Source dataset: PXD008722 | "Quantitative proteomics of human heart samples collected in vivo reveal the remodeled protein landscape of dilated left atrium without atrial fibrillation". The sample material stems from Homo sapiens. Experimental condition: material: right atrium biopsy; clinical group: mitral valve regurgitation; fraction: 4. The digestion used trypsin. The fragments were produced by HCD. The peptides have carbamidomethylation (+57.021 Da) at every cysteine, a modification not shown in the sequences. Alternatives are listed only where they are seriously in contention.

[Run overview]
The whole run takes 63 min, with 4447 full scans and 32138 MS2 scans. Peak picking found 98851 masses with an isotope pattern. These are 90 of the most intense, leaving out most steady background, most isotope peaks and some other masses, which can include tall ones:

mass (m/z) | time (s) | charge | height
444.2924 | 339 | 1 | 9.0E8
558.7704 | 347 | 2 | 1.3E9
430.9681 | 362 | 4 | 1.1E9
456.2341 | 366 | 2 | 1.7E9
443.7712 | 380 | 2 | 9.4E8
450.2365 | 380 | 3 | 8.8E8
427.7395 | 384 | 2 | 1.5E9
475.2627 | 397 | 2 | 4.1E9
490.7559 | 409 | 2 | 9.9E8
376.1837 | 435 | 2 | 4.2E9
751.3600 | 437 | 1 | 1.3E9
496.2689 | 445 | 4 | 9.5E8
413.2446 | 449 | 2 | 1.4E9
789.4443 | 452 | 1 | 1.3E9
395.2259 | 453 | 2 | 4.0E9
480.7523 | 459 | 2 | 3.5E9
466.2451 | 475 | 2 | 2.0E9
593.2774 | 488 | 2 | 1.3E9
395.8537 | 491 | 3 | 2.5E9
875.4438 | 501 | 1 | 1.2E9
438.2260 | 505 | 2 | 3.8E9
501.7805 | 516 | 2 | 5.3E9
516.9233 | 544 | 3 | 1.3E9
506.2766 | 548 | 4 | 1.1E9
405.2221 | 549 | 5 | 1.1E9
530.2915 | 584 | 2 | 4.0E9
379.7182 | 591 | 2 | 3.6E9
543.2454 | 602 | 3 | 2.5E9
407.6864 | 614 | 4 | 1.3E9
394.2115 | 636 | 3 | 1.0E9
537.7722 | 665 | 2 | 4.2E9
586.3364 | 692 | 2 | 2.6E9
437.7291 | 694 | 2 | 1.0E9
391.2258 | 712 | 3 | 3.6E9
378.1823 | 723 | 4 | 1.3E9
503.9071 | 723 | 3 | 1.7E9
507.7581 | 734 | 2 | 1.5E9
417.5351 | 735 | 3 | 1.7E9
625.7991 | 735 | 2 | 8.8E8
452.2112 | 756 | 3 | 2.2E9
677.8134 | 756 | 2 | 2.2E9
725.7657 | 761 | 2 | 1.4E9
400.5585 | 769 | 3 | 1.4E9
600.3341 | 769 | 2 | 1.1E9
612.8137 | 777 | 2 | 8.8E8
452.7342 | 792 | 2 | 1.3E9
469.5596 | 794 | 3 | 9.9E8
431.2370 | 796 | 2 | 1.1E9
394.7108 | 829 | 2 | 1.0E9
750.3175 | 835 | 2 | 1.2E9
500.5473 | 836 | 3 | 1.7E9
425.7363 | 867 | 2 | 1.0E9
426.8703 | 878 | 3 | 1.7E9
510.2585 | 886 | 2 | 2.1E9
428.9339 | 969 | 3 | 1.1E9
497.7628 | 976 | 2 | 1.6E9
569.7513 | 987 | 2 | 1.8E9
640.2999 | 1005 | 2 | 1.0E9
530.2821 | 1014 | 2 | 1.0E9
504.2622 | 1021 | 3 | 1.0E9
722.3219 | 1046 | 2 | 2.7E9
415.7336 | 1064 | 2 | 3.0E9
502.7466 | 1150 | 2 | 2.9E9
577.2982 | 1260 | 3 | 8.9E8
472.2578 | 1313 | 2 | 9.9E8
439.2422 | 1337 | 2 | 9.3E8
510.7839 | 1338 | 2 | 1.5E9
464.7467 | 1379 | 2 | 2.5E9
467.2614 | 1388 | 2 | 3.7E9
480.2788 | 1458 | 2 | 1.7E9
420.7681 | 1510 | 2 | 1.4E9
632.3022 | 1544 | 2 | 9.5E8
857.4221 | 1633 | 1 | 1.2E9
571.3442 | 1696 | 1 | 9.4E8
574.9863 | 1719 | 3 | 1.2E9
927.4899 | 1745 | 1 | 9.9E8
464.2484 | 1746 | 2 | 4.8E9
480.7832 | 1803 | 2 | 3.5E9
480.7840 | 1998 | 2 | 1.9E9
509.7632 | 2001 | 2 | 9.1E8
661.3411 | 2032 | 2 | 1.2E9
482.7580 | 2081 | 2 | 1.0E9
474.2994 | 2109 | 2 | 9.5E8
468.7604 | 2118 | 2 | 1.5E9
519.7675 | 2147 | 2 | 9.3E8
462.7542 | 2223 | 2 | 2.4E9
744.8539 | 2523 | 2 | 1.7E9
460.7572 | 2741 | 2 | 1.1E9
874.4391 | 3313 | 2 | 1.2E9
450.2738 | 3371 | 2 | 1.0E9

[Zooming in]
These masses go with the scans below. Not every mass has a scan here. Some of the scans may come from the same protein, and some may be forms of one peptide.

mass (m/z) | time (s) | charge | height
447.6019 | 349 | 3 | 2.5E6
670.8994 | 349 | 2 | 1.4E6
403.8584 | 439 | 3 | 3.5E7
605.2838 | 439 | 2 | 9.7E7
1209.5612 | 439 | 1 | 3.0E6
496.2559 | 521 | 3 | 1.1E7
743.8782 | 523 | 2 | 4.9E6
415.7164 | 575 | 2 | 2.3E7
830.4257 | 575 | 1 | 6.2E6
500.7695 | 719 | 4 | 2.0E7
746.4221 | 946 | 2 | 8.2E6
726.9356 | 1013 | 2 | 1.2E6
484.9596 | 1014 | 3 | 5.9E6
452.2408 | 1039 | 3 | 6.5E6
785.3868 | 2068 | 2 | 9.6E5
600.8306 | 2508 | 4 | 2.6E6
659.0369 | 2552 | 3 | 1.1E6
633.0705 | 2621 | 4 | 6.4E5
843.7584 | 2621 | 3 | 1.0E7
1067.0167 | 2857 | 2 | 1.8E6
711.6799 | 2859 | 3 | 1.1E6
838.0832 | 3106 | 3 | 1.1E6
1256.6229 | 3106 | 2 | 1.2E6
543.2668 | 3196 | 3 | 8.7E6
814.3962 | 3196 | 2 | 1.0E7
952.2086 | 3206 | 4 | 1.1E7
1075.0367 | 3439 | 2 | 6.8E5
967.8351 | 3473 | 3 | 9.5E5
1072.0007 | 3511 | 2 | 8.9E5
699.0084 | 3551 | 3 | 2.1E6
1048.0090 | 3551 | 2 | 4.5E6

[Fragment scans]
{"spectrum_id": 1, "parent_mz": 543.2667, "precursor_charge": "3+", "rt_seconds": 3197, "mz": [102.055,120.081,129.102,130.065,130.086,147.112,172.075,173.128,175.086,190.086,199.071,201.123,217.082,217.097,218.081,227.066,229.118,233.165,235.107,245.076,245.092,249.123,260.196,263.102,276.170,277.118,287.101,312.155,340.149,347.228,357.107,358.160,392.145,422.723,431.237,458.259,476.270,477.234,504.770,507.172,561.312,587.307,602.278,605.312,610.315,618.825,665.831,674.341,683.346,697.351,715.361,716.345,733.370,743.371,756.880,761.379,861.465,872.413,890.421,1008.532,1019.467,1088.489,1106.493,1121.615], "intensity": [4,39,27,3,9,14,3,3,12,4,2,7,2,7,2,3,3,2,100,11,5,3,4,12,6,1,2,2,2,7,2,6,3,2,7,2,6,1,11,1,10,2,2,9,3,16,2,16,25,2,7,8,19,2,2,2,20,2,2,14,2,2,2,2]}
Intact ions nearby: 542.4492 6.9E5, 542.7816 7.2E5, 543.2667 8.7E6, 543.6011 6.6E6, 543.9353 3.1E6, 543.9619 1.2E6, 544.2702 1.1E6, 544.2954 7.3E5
Fragment assignments: 147.112: y1 +K; 260.196: y2 +L; 347.228: y3 +S; 476.270: y4 +E; 605.312: y5 +E; 733.370: y6 +Q; 861.465: y7 +K; 431.237: y7++; 1008.532: y8 +F; 504.770: y8++; 1121.615: y9 +L; 561.312: y9++; 618.825: y10++ +D; 683.346: y11++ +E; 756.880: y12++ +F; 263.102: b2 +DF; 392.145: b3 +E; 507.172: b4 +D; 129.102: y1-H2O; 130.086: y1-NH3; 458.259: y4-H2O; 587.307: y5-H2O; 715.361: y6-H2O; 716.345: y6-NH3; 422.723: y7-NH3++; 610.315: y10-NH3++; 674.341: y11-H2O++; 245.092: b2-H2O; 235.107: a2; 173.128: internal SL-CO; 199.071: internal ES-H2O; 201.123: internal SL; 217.082: internal ES; 227.066: internal ED-H2O; 229.118: internal DL; 245.076: internal ED; 249.123: internal FE-CO; 276.170: internal FK; 277.118: internal FE; 340.149: internal EDL-H2O; 358.160: internal EDL; 102.055: immonium E; 120.081: immonium F
Assignment: DFEDLFKQEESLK
Conf.: 99%
Source protein: Dystrophin (DMD, P11532)

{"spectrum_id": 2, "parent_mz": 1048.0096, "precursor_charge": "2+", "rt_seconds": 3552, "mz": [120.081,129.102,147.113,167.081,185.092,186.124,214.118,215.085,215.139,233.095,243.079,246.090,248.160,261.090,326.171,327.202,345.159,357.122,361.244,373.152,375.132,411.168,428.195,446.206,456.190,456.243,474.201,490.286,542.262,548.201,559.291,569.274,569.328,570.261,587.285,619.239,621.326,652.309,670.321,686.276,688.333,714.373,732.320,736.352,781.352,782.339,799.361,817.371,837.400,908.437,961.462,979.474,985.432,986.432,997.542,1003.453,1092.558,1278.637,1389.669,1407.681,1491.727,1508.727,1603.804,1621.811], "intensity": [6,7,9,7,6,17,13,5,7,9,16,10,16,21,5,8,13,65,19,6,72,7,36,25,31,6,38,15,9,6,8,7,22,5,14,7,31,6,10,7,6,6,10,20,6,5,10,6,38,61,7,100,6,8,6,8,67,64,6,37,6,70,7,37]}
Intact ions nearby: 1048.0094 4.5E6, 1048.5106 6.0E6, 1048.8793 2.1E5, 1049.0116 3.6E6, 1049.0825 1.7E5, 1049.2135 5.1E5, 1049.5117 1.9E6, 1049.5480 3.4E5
Fragment assignments: 147.113: y1 +K; 248.160: y2 +T; 361.244: y3 +L; 490.286: y4 +E; 621.326: y5 +M; 736.352: y6 +D; 837.400: y7 +T; 908.437: y8 +A; 979.474: y9 +A; 1092.558: y10 +L; 1278.637: y11 +W; 1407.681: y12 +E; 1508.727: y13 +T; 1621.811: y14 +L; 261.090: b2 +EM; 375.132: b3 +N; 474.201: b4 +V; 587.285: b5 +L; 688.333: b6 +T; 817.371: b7 +E; 1003.453: b8 +W; 129.102: y1-H2O; 961.462: y9-H2O; 1389.669: y12-H2O; 1603.804: y14-H2O; 243.079: b2-H2O; 357.122: b3-H2O; 456.190: b4-H2O; 569.274: b5-H2O; 570.261: b5-NH3; 670.321: b6-H2O; 799.361: b7-H2O; 986.432: b8-NH3; 233.095: a2; 446.206: a4; 559.291: a5; 186.124: internal NV-CO; 214.118: internal NV; 215.139: internal LT; 246.090: internal MN; 327.202: internal NVL; 345.159: internal MNV
Assignment: EMNVLTEWLAATDMELTK
Conf.: 99%
Source protein: Dystrophin (DMD, P11532)

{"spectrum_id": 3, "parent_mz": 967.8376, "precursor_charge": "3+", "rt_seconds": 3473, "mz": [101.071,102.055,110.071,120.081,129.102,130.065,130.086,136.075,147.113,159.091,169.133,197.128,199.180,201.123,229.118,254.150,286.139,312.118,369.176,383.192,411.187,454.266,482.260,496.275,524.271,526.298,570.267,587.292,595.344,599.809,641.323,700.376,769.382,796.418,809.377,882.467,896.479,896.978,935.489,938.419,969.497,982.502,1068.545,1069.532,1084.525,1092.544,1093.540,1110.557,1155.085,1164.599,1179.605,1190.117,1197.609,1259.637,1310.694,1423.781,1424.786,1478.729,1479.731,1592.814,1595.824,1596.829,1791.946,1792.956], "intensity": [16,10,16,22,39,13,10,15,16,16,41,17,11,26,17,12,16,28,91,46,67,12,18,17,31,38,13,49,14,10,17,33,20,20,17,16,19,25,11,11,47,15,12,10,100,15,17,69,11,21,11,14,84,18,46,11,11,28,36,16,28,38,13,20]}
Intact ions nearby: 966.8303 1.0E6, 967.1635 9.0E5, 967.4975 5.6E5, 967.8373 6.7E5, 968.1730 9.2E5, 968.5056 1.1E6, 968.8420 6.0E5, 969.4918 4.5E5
Fragment assignments: 147.113: y1 +K; 526.298: y4 +HLE; 641.323: y5 +D; 769.382: y6 +Q; 882.467: y7 +L; 969.497: y8 +S; 1084.525: y9 +D; 1197.609: y10 +I; 1310.694: y11 +L; 1423.781: y12 +L; 1595.824: y14 +GD; 1791.946: y16 +PV; 896.479: y16++; 312.118: b3 +[Gln->pyro-Glu]-QAE; 411.187: b4 +V; 524.271: b5 +I; 796.418: b8 +KGS; 982.502: b9 +W; 1110.557: b10 +Q; 1478.729: b14; 129.102: y1-H2O; 130.086: y1-NH3; 1179.605: y10-H2O; 1092.544: b10-H2O; 383.192: a4; 496.275: a5; 169.133: internal PV-CO; 197.128: internal PV; 201.123: internal SL; 229.118: internal EV; 254.150: internal PVG; 286.139: internal GDL; 369.176: internal PVGD; 482.260: internal PVGDL; 595.344: internal PVGDLL; 101.071: immonium Q; 102.055: immonium E; 110.071: immonium H; 159.091: immonium W; 896.978: y16++ 13C; 1093.540: b10-H2O 13C; 1424.786: y12 13C; 1479.731: b14 13C; 1596.829: y14 13C; 1792.956: y16 13C
Assignment: [Gln->pyro-Glu]-QAEVIKGSWQPVGDLLIDSLQDHLEK
Conf.: 99%
Source protein: Dystrophin (DMD, P11532)

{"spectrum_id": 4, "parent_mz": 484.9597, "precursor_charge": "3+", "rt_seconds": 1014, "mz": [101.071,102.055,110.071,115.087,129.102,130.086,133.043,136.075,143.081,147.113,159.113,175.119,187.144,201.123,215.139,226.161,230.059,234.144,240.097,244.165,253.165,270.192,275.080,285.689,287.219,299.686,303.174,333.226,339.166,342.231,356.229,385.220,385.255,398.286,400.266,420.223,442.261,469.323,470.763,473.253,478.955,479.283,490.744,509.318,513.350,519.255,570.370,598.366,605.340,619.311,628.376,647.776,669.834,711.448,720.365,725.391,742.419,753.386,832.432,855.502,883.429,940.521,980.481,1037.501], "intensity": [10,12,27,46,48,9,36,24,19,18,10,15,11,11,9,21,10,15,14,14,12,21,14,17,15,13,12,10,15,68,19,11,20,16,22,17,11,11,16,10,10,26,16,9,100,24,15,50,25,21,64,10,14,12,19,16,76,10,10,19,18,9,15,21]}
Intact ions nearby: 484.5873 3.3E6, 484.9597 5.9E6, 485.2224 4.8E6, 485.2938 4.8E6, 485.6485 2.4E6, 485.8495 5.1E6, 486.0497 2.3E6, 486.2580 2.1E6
Fragment assignments: 147.113: y1 +K; 244.165: y2 +P; 400.266: y3 +R; 513.350: y4 +I; 628.376: y5 +D; 742.419: y6 +N; 855.502: y7 +L; 270.192: b2 +RL; 398.286: b3 +K; 469.323: b4 +A; 598.366: b5 +E; 299.686: b5++; 711.448: b6 +L; 356.229: b6++; 940.521: b8 +ND; 470.763: b8++; 129.102: y1-H2O; 130.086: y1-NH3; 725.391: y6-NH3; 253.165: b2-NH3; 226.161: b4-H2O++; 570.370: a5; 478.955: precursor-H2O+++; 479.283: precursor-NH3+++; 385.220: internal DIR; 102.055: immonium E
Assignment: RLKAELNDIRPK
Conf.: 99%
Source protein: Dystrophin (DMD, P11532)
Another precursor seems to contribute: AACNGPYDGKWSK, charge 3, m/z 485.22; its peaks: 143.081: b2; 234.144: y2; 420.223: y3; 605.340: y5; 720.365: y6; 883.429: y7; 980.481: y8; 1037.501: y9

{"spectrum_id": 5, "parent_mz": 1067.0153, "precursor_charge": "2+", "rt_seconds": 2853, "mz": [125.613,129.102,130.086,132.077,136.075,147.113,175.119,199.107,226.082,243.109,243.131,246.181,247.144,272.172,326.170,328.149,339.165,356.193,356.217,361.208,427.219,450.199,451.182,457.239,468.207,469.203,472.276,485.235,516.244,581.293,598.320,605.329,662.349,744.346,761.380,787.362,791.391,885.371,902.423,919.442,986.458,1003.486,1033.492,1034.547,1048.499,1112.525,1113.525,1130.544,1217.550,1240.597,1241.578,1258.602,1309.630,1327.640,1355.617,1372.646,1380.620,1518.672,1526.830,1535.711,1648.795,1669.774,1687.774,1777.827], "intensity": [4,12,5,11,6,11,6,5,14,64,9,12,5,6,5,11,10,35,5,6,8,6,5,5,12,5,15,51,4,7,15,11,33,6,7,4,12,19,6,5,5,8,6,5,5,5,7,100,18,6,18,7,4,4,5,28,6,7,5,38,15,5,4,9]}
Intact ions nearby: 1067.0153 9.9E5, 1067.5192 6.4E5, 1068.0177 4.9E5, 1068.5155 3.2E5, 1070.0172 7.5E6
Fragment assignments: 147.113: y1 +K; 246.181: y2 +V; 361.208: y3 +D; 605.329: y5 +PF; 662.349: y6 +G; 791.391: y7 +E; 919.442: y8 +Q; 1033.492: y9 +N; 1130.544: y10 +P; 1258.602: y11 +Q; 1372.646: y12 +N; 1535.711: y13 +Y; 1648.795: y14 +I; 1777.827: y15 +E; 243.109: b2 +NQ; 356.193: b3 +L; 485.235: b4 +E; 598.320: b5 +I; 761.380: b6 +Y; 1003.486: b8 +NQ; 129.102: y1-H2O; 130.086: y1-NH3; 902.423: y8-NH3; 1112.525: y10-H2O; 1113.525: y10-NH3; 1240.597: y11-H2O; 1241.578: y11-NH3; 1355.617: y12-NH3; 1518.672: y13-NH3; 226.082: b2-NH3; 339.165: b3-NH3; 468.207: b4-NH3; 581.293: b5-NH3; 986.458: b8-NH3; 457.239: a4; 243.131: internal LE; 356.217: internal LEI; 469.203: internal PNQE; 136.075: immonium Y
Assignment: NQLEIYNQPNQEGPFDVK
Conf.: 99%
Source protein: Dystrophin (DMD, P11532)

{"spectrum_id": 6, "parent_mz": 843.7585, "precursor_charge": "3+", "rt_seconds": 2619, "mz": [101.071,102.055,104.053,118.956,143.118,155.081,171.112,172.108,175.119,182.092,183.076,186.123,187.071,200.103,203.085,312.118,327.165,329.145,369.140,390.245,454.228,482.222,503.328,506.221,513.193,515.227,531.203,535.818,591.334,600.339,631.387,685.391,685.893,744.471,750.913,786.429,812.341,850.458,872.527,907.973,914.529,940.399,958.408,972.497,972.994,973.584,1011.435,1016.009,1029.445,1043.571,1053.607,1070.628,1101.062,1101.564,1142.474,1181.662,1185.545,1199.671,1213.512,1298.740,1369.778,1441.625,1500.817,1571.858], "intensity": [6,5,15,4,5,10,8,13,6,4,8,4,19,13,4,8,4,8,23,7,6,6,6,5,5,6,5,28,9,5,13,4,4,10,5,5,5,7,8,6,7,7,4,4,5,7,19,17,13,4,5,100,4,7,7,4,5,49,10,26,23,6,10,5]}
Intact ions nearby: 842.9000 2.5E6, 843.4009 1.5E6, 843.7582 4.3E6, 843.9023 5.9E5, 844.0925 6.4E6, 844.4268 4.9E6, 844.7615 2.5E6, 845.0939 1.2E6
Fragment assignments: 175.119: y1 +R; 390.245: y3 +SK; 503.328: y4 +L; 631.387: y5 +Q; 744.471: y6 +I; 872.527: y7 +Q; 973.584: y8 +T; 1070.628: y9 +P; 535.818: y9++; 1199.671: y10 +E; 600.339: y10++; 1298.740: y11 +V; 1369.778: y12 +A; 685.391: y12++; 1500.817: y13 +M; 750.913: y13++; 1571.858: y14 +A; 786.429: y14++; 850.458: y16++ +GA; 907.973: y17++ +D; 972.497: y18++ +E; 1016.009: y19++ +S; 1101.062: y21++ +GL; 200.103: b2 +QA; 329.145: b3 +E; 958.408: b10; 1029.445: b11 +A; 1053.607: y9-NH3; 1181.662: y10-H2O; 591.334: y10-H2O++; 182.092: b2-H2O; 183.076: b2-NH3; 312.118: b3-NH3; 369.140: b4-NH3; 482.222: b5-NH3; 812.341: b8-H2O; 940.399: b10-H2O; 1011.435: b11-H2O; 1142.474: b12-H2O; 1213.512: b13-H2O; 1441.625: b15-H2O; 101.071: a1; 172.108: a2; 143.118: internal GL-CO; 171.112: internal GL; 187.071: internal EG; 203.085: internal AM; 327.165: internal PTQ; 102.055: immonium E; 104.053: immonium M; 685.893: y12++ 13C; 972.994: y18++ 13C; 1101.564: y21++ 13C
Assignment: QAEGLSEDGAAMAVEPTQIQLSKR
Conf.: 99%
Source protein: Dystrophin (DMD, P11532)

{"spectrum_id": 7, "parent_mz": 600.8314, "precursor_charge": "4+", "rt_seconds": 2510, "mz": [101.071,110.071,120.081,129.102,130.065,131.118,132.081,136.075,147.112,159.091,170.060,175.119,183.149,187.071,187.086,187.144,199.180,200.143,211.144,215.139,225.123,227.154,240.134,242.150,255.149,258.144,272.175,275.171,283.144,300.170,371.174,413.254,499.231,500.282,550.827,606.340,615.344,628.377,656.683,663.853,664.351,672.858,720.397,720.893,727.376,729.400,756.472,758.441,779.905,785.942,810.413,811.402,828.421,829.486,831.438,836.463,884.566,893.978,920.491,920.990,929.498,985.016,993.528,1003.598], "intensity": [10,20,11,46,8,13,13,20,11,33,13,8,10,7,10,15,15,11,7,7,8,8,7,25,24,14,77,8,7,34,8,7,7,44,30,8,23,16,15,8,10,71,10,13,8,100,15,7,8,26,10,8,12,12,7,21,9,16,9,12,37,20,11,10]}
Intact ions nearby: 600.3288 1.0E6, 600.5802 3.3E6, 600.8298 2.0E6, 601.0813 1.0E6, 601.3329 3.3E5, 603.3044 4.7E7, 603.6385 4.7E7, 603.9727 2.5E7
Fragment assignments: 147.112: y1 +K; 275.171: y2 +Q; 500.282: y4 +PQ; 628.377: y5 +K; 756.472: y6 +K; 884.566: y7 +K; 550.827: y9++ +SE; 615.344: y10++ +E; 672.858: y11++ +D; 729.400: y12++ +L; 785.942: y13++ +L; 836.463: y14++ +T; 893.978: y15++ +D; 929.498: y16++ +A; 993.528: y17++ +Q; 300.170: b2 +WI; 413.254: b3 +I; 727.376: b6 +QAD; 828.421: b7 +T; 129.102: y1-H2O; 258.144: y2-NH3; 606.340: y10-H2O++; 663.853: y11-H2O++; 664.351: y11-NH3++; 720.397: y12-H2O++; 720.893: y12-NH3++; 920.491: y16-H2O++; 920.990: y16-NH3++; 985.016: y17-NH3++; 810.413: b7-H2O; 811.402: b7-NH3; 272.175: a2; 187.071: internal AD; 187.144: internal TL-CO; 215.139: internal TL; 242.150: internal IQ; 101.071: immonium Q; 159.091: immonium W
Assignment: WIIQADTLLDESEKKKPQQK via the M+2 peak
Conf.: 99%
Source protein: Dystrophin (DMD, P11532)

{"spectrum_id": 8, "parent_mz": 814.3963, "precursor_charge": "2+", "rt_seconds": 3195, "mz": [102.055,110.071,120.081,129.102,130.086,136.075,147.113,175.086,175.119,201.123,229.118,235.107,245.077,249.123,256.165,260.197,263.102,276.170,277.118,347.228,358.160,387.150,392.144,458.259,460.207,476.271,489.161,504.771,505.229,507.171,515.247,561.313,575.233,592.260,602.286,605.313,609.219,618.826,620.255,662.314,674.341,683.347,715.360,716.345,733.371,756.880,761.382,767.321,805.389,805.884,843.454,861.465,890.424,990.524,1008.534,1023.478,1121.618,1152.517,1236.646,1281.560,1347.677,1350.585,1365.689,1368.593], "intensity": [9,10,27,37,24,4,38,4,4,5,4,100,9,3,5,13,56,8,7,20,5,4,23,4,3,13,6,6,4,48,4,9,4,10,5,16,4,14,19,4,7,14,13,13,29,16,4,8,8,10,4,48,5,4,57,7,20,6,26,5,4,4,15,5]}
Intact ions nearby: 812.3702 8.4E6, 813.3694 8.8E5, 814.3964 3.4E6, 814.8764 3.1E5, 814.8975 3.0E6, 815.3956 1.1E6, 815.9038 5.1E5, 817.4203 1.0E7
The same neutral mass as scan 1, at another charge and at about the same time. Shared peaks include scan 1's y7, y8, y8++, y9, y9++, y10++, y11++ and y12++.
Fragment assignments: 147.113: y1 +K; 260.197: y2 +L; 347.228: y3 +S; 476.271: y4 +E; 605.313: y5 +E; 733.371: y6 +Q; 861.465: y7 +K; 1008.534: y8 +F; 504.771: y8++; 1121.618: y9 +L; 561.313: y9++; 1236.646: y10 +D; 618.826: y10++; 1365.689: y11 +E; 683.347: y11++; 756.880: y12++ +F; 263.102: b2 +DF; 392.144: b3 +E; 507.171: b4 +D; 620.255: b5 +L; 767.321: b6 +F; 1023.478: b8 +KQ; 1152.517: b9 +E; 1281.560: b10 +E; 1368.593: b11 +S; 129.102: y1-H2O; 130.086: y1-NH3; 458.259: y4-H2O; 715.360: y6-H2O; 716.345: y6-NH3; 843.454: y7-H2O; 990.524: y8-H2O; 1347.677: y11-H2O; 674.341: y11-H2O++; 489.161: b4-H2O; 1350.585: b11-H2O; 235.107: a2; 592.260: a5; 805.389: precursor-H2O++; 805.884: precursor-NH3++; 201.123: internal SL; 229.118: internal DL; 245.077: internal ED; 249.123: internal FE-CO; 276.170: internal FK; 277.118: internal FE; 358.160: internal EDL; 387.150: internal QEE; 505.229: internal FEDL; 515.247: internal KQEE; 102.055: immonium E; 120.081: immonium F
Assignment: DFEDLFKQEESLK
Conf.: 99%
Source protein: Dystrophin (DMD, P11532)

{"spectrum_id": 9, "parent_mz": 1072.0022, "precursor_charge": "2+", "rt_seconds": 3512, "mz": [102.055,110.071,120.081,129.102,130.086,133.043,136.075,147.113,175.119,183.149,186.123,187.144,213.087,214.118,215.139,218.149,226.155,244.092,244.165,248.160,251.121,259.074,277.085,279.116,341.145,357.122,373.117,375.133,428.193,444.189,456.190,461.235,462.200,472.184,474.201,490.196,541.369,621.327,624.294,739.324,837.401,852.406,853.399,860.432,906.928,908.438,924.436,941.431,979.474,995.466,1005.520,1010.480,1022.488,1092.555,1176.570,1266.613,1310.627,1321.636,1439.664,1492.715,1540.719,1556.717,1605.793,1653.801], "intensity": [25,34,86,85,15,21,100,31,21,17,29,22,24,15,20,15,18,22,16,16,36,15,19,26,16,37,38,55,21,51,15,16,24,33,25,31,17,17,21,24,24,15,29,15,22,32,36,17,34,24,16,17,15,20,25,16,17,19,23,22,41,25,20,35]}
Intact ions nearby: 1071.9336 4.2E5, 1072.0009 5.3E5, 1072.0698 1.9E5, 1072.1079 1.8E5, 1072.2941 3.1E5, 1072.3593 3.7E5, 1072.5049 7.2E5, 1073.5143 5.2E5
Fragment assignments: 147.113: y1 +K; 248.160: y2 +T; 621.327: y5 +MEL; 837.401: y7 +TD; 908.438: y8 +A; 979.474: y9 +A; 1092.555: y10 +L; 1310.627: y11 +W[Dioxidation]; 1439.664: y12 +E; 1540.719: y13 +T; 1653.801: y14 +L; 277.085: b2 +EM[Oxidation]; 490.196: b4 +NV; 129.102: y1-H2O; 130.086: y1-NH3; 213.087: b2-CH4SO; 259.074: b2-H2O; 373.117: b3-H2O; 472.184: b4-H2O; 102.055: a1; 462.200: a4
Assignment: EM[Oxidation]NVLTEW[Dioxidation]LAATDMELTK
Conf.: 40%
Source protein: Dystrophin (DMD, P11532), if the peptide is right

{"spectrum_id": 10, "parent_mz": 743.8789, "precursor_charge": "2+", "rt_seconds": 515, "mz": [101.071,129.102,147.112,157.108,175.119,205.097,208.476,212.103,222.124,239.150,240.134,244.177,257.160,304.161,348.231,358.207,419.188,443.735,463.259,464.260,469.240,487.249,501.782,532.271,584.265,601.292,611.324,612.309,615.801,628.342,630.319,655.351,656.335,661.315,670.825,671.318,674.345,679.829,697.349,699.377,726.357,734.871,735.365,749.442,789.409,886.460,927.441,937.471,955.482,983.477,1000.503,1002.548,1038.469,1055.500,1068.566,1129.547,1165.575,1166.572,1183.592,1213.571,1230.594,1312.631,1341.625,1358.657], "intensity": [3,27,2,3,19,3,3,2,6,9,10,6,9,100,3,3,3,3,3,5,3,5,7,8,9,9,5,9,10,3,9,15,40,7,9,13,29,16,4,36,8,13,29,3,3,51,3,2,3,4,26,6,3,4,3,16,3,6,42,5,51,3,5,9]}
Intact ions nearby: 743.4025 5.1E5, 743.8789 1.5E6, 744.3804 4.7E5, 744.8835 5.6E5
Fragment assignments: 175.119: y1 +R; 304.161: y2 +E; 419.188: y3 +D; 532.271: y4 +L; 661.315: y5 +E; 789.409: y6 +K; 886.460: y7 +P; 443.735: y7++; 1000.503: y8 +N; 1129.547: y9 +E; 1230.594: y10 +T; 615.801: y10++; 1358.657: y11 +Q; 679.829: y11++; 257.160: b2 +KQ; 358.207: b3 +T; 487.249: b4 +E; 601.292: b5 +N; 955.482: b8 +PKE; 1068.566: b9 +L; 1183.592: b10 +D; 1312.631: b11 +E; 157.108: y1-H2O; 983.477: y8-NH3; 1213.571: y10-NH3; 1341.625: y11-NH3; 670.825: y11-H2O++; 671.318: y11-NH3++; 239.150: b2-H2O; 240.134: b2-NH3; 469.240: b4-H2O; 584.265: b5-NH3; 937.471: b8-H2O; 1165.575: b10-H2O; 1166.572: b10-NH3; 734.871: precursor-H2O++; 735.365: precursor-NH3++; 212.103: internal NP; 101.071: immonium Q
Assignment: KQTENPKELDER
Conf.: 99%
Source protein: Dystrophin (DMD, P11532)

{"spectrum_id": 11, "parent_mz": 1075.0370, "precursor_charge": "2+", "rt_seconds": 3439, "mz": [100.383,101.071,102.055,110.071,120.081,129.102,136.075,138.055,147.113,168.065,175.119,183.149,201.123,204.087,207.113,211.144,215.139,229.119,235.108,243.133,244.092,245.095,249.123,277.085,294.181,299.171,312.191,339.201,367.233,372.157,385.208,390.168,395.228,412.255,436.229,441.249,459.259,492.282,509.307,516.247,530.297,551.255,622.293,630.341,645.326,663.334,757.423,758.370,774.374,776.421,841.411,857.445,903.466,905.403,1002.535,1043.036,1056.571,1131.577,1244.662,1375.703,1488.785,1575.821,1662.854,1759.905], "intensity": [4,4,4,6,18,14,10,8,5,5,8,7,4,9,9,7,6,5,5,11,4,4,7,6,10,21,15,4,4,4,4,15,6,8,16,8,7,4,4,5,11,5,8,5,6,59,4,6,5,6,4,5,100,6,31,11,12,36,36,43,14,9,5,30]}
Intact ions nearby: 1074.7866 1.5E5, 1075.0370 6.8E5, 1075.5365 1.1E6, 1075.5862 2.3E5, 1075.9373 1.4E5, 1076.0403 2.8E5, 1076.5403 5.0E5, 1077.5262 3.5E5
Fragment assignments: 175.119: y1 +R; 436.229: y3 +FN; 551.255: y4 +D; 622.293: y5 +A; 903.466: y8 +PAL; 1002.535: y9 +V; 1131.577: y10 +E; 1244.662: y11 +L; 1375.703: y12 +M; 1488.785: y13 +L; 1575.821: y14 +S; 1662.854: y15 +S; 1759.905: y16 +P; 243.133: b2 +LE; 390.168: b3 +M[Oxidation]; 774.374: b7; 905.403: b8 +M; 372.157: b3-H2O; 841.411: b8-CH4SO; 215.139: a2; 1043.036: precursor-CH4SO++; 201.123: internal SL; 229.119: internal EV; 245.095: internal M[Oxidation]P; 277.085: internal EM[Oxidation]; 385.208: internal PSSL; 516.247: internal PSSLM; 102.055: immonium E; 120.081: immonium F
Assignment: LEM[Oxidation]PSSLMLEVPALADFNR
Conf.: 99%
Source protein: Dystrophin (DMD, P11532)

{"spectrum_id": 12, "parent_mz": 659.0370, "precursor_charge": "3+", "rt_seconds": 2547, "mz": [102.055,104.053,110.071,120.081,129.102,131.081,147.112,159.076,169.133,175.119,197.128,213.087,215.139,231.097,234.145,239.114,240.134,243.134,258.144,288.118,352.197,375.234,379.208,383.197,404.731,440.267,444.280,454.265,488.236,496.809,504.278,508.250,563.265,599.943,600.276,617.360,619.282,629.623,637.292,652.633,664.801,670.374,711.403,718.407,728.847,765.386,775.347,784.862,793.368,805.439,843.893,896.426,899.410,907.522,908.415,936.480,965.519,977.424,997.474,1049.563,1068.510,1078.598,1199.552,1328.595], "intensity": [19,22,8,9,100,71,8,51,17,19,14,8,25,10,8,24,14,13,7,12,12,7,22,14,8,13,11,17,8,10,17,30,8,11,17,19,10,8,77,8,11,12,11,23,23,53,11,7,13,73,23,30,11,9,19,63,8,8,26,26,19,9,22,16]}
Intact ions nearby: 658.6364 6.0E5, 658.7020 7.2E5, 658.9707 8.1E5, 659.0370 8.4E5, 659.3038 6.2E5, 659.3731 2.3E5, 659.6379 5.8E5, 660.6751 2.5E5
Fragment assignments: 175.119: y1 +R; 375.234: y3 +TV; 504.278: y4 +E; 617.360: y5 +L; 718.407: y6 +T; 805.439: y7 +S; 936.480: y8 +M; 1049.563: y9 +I; 243.134: b2 +EL; 454.265: b4-H2O; 711.403: b6-H2O; 404.731: b7-H2O++; 907.522: b8-H2O; 102.055: a1; 215.139: a2; 104.053: immonium M
Assignment: ELKTKEPVIMSTLETVR via the M+1 peak
Conf.: 99%
Source protein: Dystrophin (DMD, P11532)

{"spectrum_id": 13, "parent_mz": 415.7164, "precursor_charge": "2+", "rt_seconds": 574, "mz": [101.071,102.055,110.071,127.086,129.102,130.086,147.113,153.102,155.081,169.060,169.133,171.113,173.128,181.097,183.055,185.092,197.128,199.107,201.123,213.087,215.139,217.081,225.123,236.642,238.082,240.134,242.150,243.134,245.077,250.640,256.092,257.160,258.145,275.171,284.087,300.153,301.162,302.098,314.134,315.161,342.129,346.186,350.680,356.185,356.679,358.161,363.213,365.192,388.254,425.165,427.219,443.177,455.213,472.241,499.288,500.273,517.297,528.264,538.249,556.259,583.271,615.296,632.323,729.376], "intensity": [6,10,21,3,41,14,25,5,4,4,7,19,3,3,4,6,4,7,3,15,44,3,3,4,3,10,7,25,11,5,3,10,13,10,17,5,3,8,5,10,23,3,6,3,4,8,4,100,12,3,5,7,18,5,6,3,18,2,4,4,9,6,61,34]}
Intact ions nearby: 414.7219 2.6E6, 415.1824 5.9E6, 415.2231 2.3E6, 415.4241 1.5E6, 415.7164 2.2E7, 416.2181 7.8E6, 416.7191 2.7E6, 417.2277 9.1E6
Fragment assignments: 147.113: y1 +K; 275.171: y2 +Q; 388.254: y3 +L; 517.297: y4 +E; 632.323: y5 +D; 729.376: y6 +P; 365.192: y6++; 199.107: b2 +TP; 314.134: b3 +D; 443.177: b4 +E; 556.259: b5 +L; 129.102: y1-H2O; 130.086: y1-NH3; 257.160: y2-H2O; 258.145: y2-NH3; 499.288: y4-H2O; 500.273: y4-NH3; 250.640: y4-NH3++; 615.296: y5-NH3; 356.185: y6-H2O++; 356.679: y6-NH3++; 181.097: b2-H2O; 425.165: b4-H2O; 538.249: b5-H2O; 171.113: a2; 528.264: a5; 185.092: internal PD-CO; 213.087: internal PD; 215.139: internal EL-CO; 217.081: internal DE-CO; 225.123: internal EL-H2O; 242.150: internal LQ; 243.134: internal EL; 245.077: internal DE; 342.129: internal PDE; 358.161: internal DEL; 455.213: internal PDEL; 583.271: internal PDELQ; 101.071: immonium Q; 102.055: immonium E
Assignment: TPDELQK
Conf.: 99%
Source protein: Dystrophin (DMD, P11532)

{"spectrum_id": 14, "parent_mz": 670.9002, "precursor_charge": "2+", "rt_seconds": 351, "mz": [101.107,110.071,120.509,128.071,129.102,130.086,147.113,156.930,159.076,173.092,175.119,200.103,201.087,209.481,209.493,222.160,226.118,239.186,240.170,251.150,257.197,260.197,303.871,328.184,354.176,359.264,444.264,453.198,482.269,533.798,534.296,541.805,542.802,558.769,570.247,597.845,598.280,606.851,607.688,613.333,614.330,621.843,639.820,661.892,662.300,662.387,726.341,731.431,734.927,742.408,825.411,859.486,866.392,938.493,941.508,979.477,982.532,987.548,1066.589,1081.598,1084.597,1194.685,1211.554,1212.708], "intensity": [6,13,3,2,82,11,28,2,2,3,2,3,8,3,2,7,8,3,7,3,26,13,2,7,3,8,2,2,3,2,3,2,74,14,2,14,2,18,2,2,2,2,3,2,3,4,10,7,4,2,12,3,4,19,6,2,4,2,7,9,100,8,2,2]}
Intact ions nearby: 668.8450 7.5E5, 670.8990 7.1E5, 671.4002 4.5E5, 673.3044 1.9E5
Fragment assignments: 147.113: y1 +K; 260.197: y2 +L; 359.264: y3 +V; 731.431: y6 +KED; 859.486: y7 +Q; 987.548: y8 +Q; 1084.597: y9 +P; 542.802: y9++; 606.851: y10++ +K; 257.197: b2 +KK; 982.532: b8; 1081.598: b9 +V; 1194.685: b10 +L; 597.845: b10++; 129.102: y1-H2O; 130.086: y1-NH3; 1066.589: y9-H2O; 533.798: y9-H2O++; 239.186: b2-H2O; 240.170: b2-NH3; 101.107: a1; 661.892: precursor-H2O++; 662.387: precursor-NH3++; 226.118: internal PQ; 328.184: internal DVL; 354.176: internal PQQ; 482.269: internal KPQQ; 726.341: internal PQQKED; 534.296: y9-H2O++ 13C
Assignment: KKPQQKEDVLK
Conf.: 99%
Source protein: Dystrophin (DMD, P11532)

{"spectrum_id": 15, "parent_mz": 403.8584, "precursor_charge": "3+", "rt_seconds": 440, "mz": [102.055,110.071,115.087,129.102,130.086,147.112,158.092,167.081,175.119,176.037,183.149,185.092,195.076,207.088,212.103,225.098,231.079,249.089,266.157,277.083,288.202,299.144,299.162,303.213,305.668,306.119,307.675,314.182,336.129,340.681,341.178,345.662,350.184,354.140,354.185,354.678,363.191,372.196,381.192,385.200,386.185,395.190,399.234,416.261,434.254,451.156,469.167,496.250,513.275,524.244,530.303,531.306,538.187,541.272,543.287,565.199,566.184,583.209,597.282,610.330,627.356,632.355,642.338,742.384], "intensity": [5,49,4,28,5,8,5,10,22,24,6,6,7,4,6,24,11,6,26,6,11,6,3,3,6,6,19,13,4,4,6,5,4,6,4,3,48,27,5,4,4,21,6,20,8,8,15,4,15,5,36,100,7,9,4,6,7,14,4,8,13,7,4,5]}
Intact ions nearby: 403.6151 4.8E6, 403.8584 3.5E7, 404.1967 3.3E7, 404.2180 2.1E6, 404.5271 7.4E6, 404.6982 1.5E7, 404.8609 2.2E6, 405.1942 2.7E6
Fragment assignments: 175.119: y1 +R; 288.202: y2 +I; 416.261: y3 +Q; 530.303: y4 +N; 627.356: y5 +P; 314.182: y5++; 225.098: b2 +HS; 354.140: b3 +E; 469.167: b4 +D; 583.209: b5 +N; 158.092: y1-NH3; 399.234: y3-NH3; 513.275: y4-NH3; 610.330: y5-NH3; 305.668: y5-NH3++; 207.088: b2-H2O; 336.129: b3-H2O; 451.156: b4-H2O; 565.199: b5-H2O; 566.184: b5-NH3; 102.055: immonium E; 110.071: immonium H
Assignment: HSEDNPNQIR
Conf.: 99%
Source protein: Dystrophin (DMD, P11532)

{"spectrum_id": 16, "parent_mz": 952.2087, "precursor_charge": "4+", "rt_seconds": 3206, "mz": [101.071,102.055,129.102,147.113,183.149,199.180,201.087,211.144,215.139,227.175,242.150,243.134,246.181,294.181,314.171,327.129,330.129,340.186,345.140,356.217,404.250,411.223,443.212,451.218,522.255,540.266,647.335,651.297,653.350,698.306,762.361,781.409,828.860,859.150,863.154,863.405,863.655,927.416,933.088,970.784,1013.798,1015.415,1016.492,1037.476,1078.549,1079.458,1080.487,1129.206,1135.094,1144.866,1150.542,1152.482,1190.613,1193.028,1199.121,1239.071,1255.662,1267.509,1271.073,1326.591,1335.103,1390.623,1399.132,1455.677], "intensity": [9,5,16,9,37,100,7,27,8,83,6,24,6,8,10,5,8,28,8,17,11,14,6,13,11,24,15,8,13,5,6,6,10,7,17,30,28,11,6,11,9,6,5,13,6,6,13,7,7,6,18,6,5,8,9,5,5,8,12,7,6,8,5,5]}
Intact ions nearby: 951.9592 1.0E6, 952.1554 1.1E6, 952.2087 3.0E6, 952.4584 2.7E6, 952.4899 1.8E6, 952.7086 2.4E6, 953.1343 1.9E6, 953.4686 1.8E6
Fragment assignments: 147.113: y1 +K; 246.181: y2 +V; 404.250: y4 +GT; 647.335: y6 +NE; 762.361: y7 +D; 1152.482: y10 +M[Oxidation]NE; 1267.509: y11 +D; 698.306: y12++ +K; 828.860: y14++ +FN; 1015.415: y17++ +EED; 1079.458: y18++ +K; 1193.028: y20++ +NL; 1271.073: y22++ +GV; 1335.103: y23++ +Q; 1399.132: y24++ +Q; 933.088: y24+++; 1455.677: y25++ +I; 970.784: y25+++; 1013.798: y26+++ +E; 1037.476: y27+++ +A; 1080.487: y28+++ +E; 1150.542: y30+++ +PL; 863.154: y30++++; 227.175: b2 +LL; 356.217: b3 +E; 129.102: y1-H2O; 1239.071: y22-CH4SO++; 1326.591: y23-NH3++; 1390.623: y24-NH3++; 199.180: a2; 183.149: internal PL-CO; 201.087: internal EA; 211.144: internal PL; 215.139: internal LE-CO; 242.150: internal IQ; 243.134: internal LE; 314.171: internal LEA; 330.129: internal EAE; 340.186: internal LEP; 411.223: internal PLEA; 443.212: internal LEAE; 540.266: internal PLEAE; 653.350: internal PLEAEI; 101.071: immonium Q; 102.055: immonium E; 863.405: y30++++ 13C; 863.655: y30++++ 13C2
Assignment: LLEPLEAEIQQGVNLKEEDFNKDM[Oxidation]NEDNEGTVK via the M+1 peak
Conf.: 99%
Source protein: Dystrophin (DMD, P11532)

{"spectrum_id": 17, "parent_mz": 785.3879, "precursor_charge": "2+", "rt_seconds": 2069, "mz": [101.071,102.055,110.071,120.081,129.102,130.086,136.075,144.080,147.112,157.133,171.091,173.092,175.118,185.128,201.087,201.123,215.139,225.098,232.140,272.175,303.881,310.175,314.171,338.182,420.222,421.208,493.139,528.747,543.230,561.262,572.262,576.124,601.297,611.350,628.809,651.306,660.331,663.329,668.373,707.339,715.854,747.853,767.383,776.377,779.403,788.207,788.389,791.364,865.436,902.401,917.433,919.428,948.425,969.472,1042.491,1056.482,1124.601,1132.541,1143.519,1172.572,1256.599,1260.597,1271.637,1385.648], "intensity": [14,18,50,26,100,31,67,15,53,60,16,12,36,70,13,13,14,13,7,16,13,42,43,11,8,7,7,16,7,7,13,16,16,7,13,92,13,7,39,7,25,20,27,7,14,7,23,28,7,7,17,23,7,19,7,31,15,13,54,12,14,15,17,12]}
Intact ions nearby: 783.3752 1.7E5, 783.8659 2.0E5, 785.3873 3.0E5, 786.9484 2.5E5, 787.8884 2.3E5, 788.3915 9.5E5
Fragment assignments: 147.112: y1 +K; 310.175: y2 +Y; 601.297: y4 +YQ; 791.364: y5 +W[Trp->Kynurenin]; 919.428: y6 +Q; 1056.482: y7 +H; 528.747: y7++; 1143.519: y8 +S; 572.262: y8++; 1256.599: y9 +I; 628.809: y9++; 1385.648: y10 +E; 185.128: b2 +AL; 314.171: b3 +E; 779.403: b7; 969.472: b8 +W[Trp->Kynurenin]; 1132.541: b9 +Y; 1260.597: b10 +Q; 129.102: y1-H2O; 130.086: y1-NH3; 420.222: y3-H2O; 421.208: y3-NH3; 902.401: y6-NH3; 157.133: a2; 776.377: precursor-H2O++; 201.123: internal IS; 225.098: internal SH; 338.182: internal ISH; 543.230: internal SHQW[Trp->Kynurenin]; 101.071: immonium Q; 102.055: immonium E; 110.071: immonium H; 136.075: immonium Y
Assignment: ALEISHQW[Trp->Kynurenin]YQYK
Conf.: 90%
Source protein: Dystrophin (DMD, P11532)

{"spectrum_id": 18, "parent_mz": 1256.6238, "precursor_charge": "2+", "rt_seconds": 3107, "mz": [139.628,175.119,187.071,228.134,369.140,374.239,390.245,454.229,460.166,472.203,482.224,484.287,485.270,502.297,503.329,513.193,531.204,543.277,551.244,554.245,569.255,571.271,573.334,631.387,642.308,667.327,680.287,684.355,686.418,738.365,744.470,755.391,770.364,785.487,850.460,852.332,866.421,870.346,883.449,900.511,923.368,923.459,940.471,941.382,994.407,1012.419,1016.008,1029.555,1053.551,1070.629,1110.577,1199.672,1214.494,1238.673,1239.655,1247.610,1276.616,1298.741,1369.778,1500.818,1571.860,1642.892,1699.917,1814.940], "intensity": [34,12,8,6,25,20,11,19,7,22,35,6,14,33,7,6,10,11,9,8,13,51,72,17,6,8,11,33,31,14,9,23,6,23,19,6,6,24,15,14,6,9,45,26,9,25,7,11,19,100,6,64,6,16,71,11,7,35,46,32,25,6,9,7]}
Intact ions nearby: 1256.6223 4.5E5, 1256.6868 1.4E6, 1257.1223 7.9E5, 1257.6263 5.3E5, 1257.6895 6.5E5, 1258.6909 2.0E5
Compared with scan 6, this peptide measures about 17.02 Da lighter. The peaks in common include that scan's y9, y10, y11, y12, y13, y14, y16++ and y19++. Shifted by that mass: scan 6's b10 to 941.382, b11 to 1012.419.
Fragment assignments: 175.119: y1 +R; 390.245: y3 +SK; 503.329: y4 +L; 631.387: y5 +Q; 744.470: y6 +I; 1070.629: y9 +PTQ; 1199.672: y10 +E; 1298.741: y11 +V; 1369.778: y12 +A; 1500.818: y13 +M; 1571.860: y14 +A; 1642.892: y15 +A; 1699.917: y16 +G; 850.460: y16++; 1814.940: y17 +D; 1016.008: y19++ +SE; 369.140: b4; 482.224: b5 +L; 569.255: b6 +S; 870.346: b9 +EDG; 941.382: b10 +A; 1012.419: b11 +A; 1214.494: b13 +MA; 551.244: b6-H2O; 680.287: b7-H2O; 852.332: b9-H2O; 923.368: b10-H2O; 994.407: b11-H2O; 454.229: a5; 1247.610: precursor-H2O++; 187.071: internal EG
Assignment: [Gln->pyro-Glu]-QAEGLSEDGAAMAVEPTQIQLSKR
Conf.: 99%
Source protein: Dystrophin (DMD, P11532)

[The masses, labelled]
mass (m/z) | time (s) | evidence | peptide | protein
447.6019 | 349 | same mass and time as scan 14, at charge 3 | KKPQQKEDVLK | DMD
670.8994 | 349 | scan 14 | KKPQQKEDVLK | DMD
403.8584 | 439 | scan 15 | HSEDNPNQIR | DMD
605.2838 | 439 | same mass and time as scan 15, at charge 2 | HSEDNPNQIR | DMD
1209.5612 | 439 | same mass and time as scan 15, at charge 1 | HSEDNPNQIR | DMD
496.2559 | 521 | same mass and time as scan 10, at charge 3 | KQTENPKELDER | DMD
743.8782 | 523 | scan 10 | KQTENPKELDER | DMD
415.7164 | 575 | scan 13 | TPDELQK | DMD
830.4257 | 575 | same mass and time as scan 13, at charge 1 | TPDELQK | DMD
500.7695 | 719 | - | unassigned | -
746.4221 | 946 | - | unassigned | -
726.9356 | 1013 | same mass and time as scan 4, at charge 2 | RLKAELNDIRPK | DMD
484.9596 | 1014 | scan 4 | RLKAELNDIRPK | DMD
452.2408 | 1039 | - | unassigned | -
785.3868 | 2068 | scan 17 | ALEISHQW[Trp->Kynurenin]YQYK | DMD
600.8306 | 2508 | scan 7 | WIIQADTLLDESEKKKPQQK via the M+2 peak | DMD
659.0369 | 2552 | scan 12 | ELKTKEPVIMSTLETVR via the M+1 peak | DMD
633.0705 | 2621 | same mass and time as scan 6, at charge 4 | QAEGLSEDGAAMAVEPTQIQLSKR | DMD
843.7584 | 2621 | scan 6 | QAEGLSEDGAAMAVEPTQIQLSKR | DMD
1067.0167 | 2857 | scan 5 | NQLEIYNQPNQEGPFDVK | DMD
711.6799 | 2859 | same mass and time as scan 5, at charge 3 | NQLEIYNQPNQEGPFDVK | DMD
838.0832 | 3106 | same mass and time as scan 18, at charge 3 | [Gln->pyro-Glu]-QAEGLSEDGAAMAVEPTQIQLSKR | DMD
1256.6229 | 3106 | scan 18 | [Gln->pyro-Glu]-QAEGLSEDGAAMAVEPTQIQLSKR | DMD
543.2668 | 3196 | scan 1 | DFEDLFKQEESLK | DMD
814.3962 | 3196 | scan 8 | DFEDLFKQEESLK | DMD
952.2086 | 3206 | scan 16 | LLEPLEAEIQQGVNLKEEDFNKDM[Oxidation]NEDNEGTVK via the M+1 peak | DMD
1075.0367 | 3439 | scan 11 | LEM[Oxidation]PSSLMLEVPALADFNR | DMD
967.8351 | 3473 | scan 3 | [Gln->pyro-Glu]-QAEVIKGSWQPVGDLLIDSLQDHLEK | DMD
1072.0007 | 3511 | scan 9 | EM[Oxidation]NVLTEW[Dioxidation]LAATDMELTK (only a guess) | DMD, if the peptide is right
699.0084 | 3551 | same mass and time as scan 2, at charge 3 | EMNVLTEWLAATDMELTK | DMD
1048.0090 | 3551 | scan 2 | EMNVLTEWLAATDMELTK | DMD

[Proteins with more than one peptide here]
- Scans 1, 2, 3, 4, 5, 6, 7, 8, 10, 11, 12, 13, 14, 15, 16, 17 and 18: 15 peptides of Dystrophin (DMD, P11532). These scans cover residues 1189-1195, 1315-1324, 1533-1544, 1579-1596, 1694-1730, 1793-1825, 1872-1883, 1932-1955, 2027-2039, 2349-2366, 2459-2477, 2854-2870 and 2952-2977 of its 3685 residues. Scan 9 may belong here too.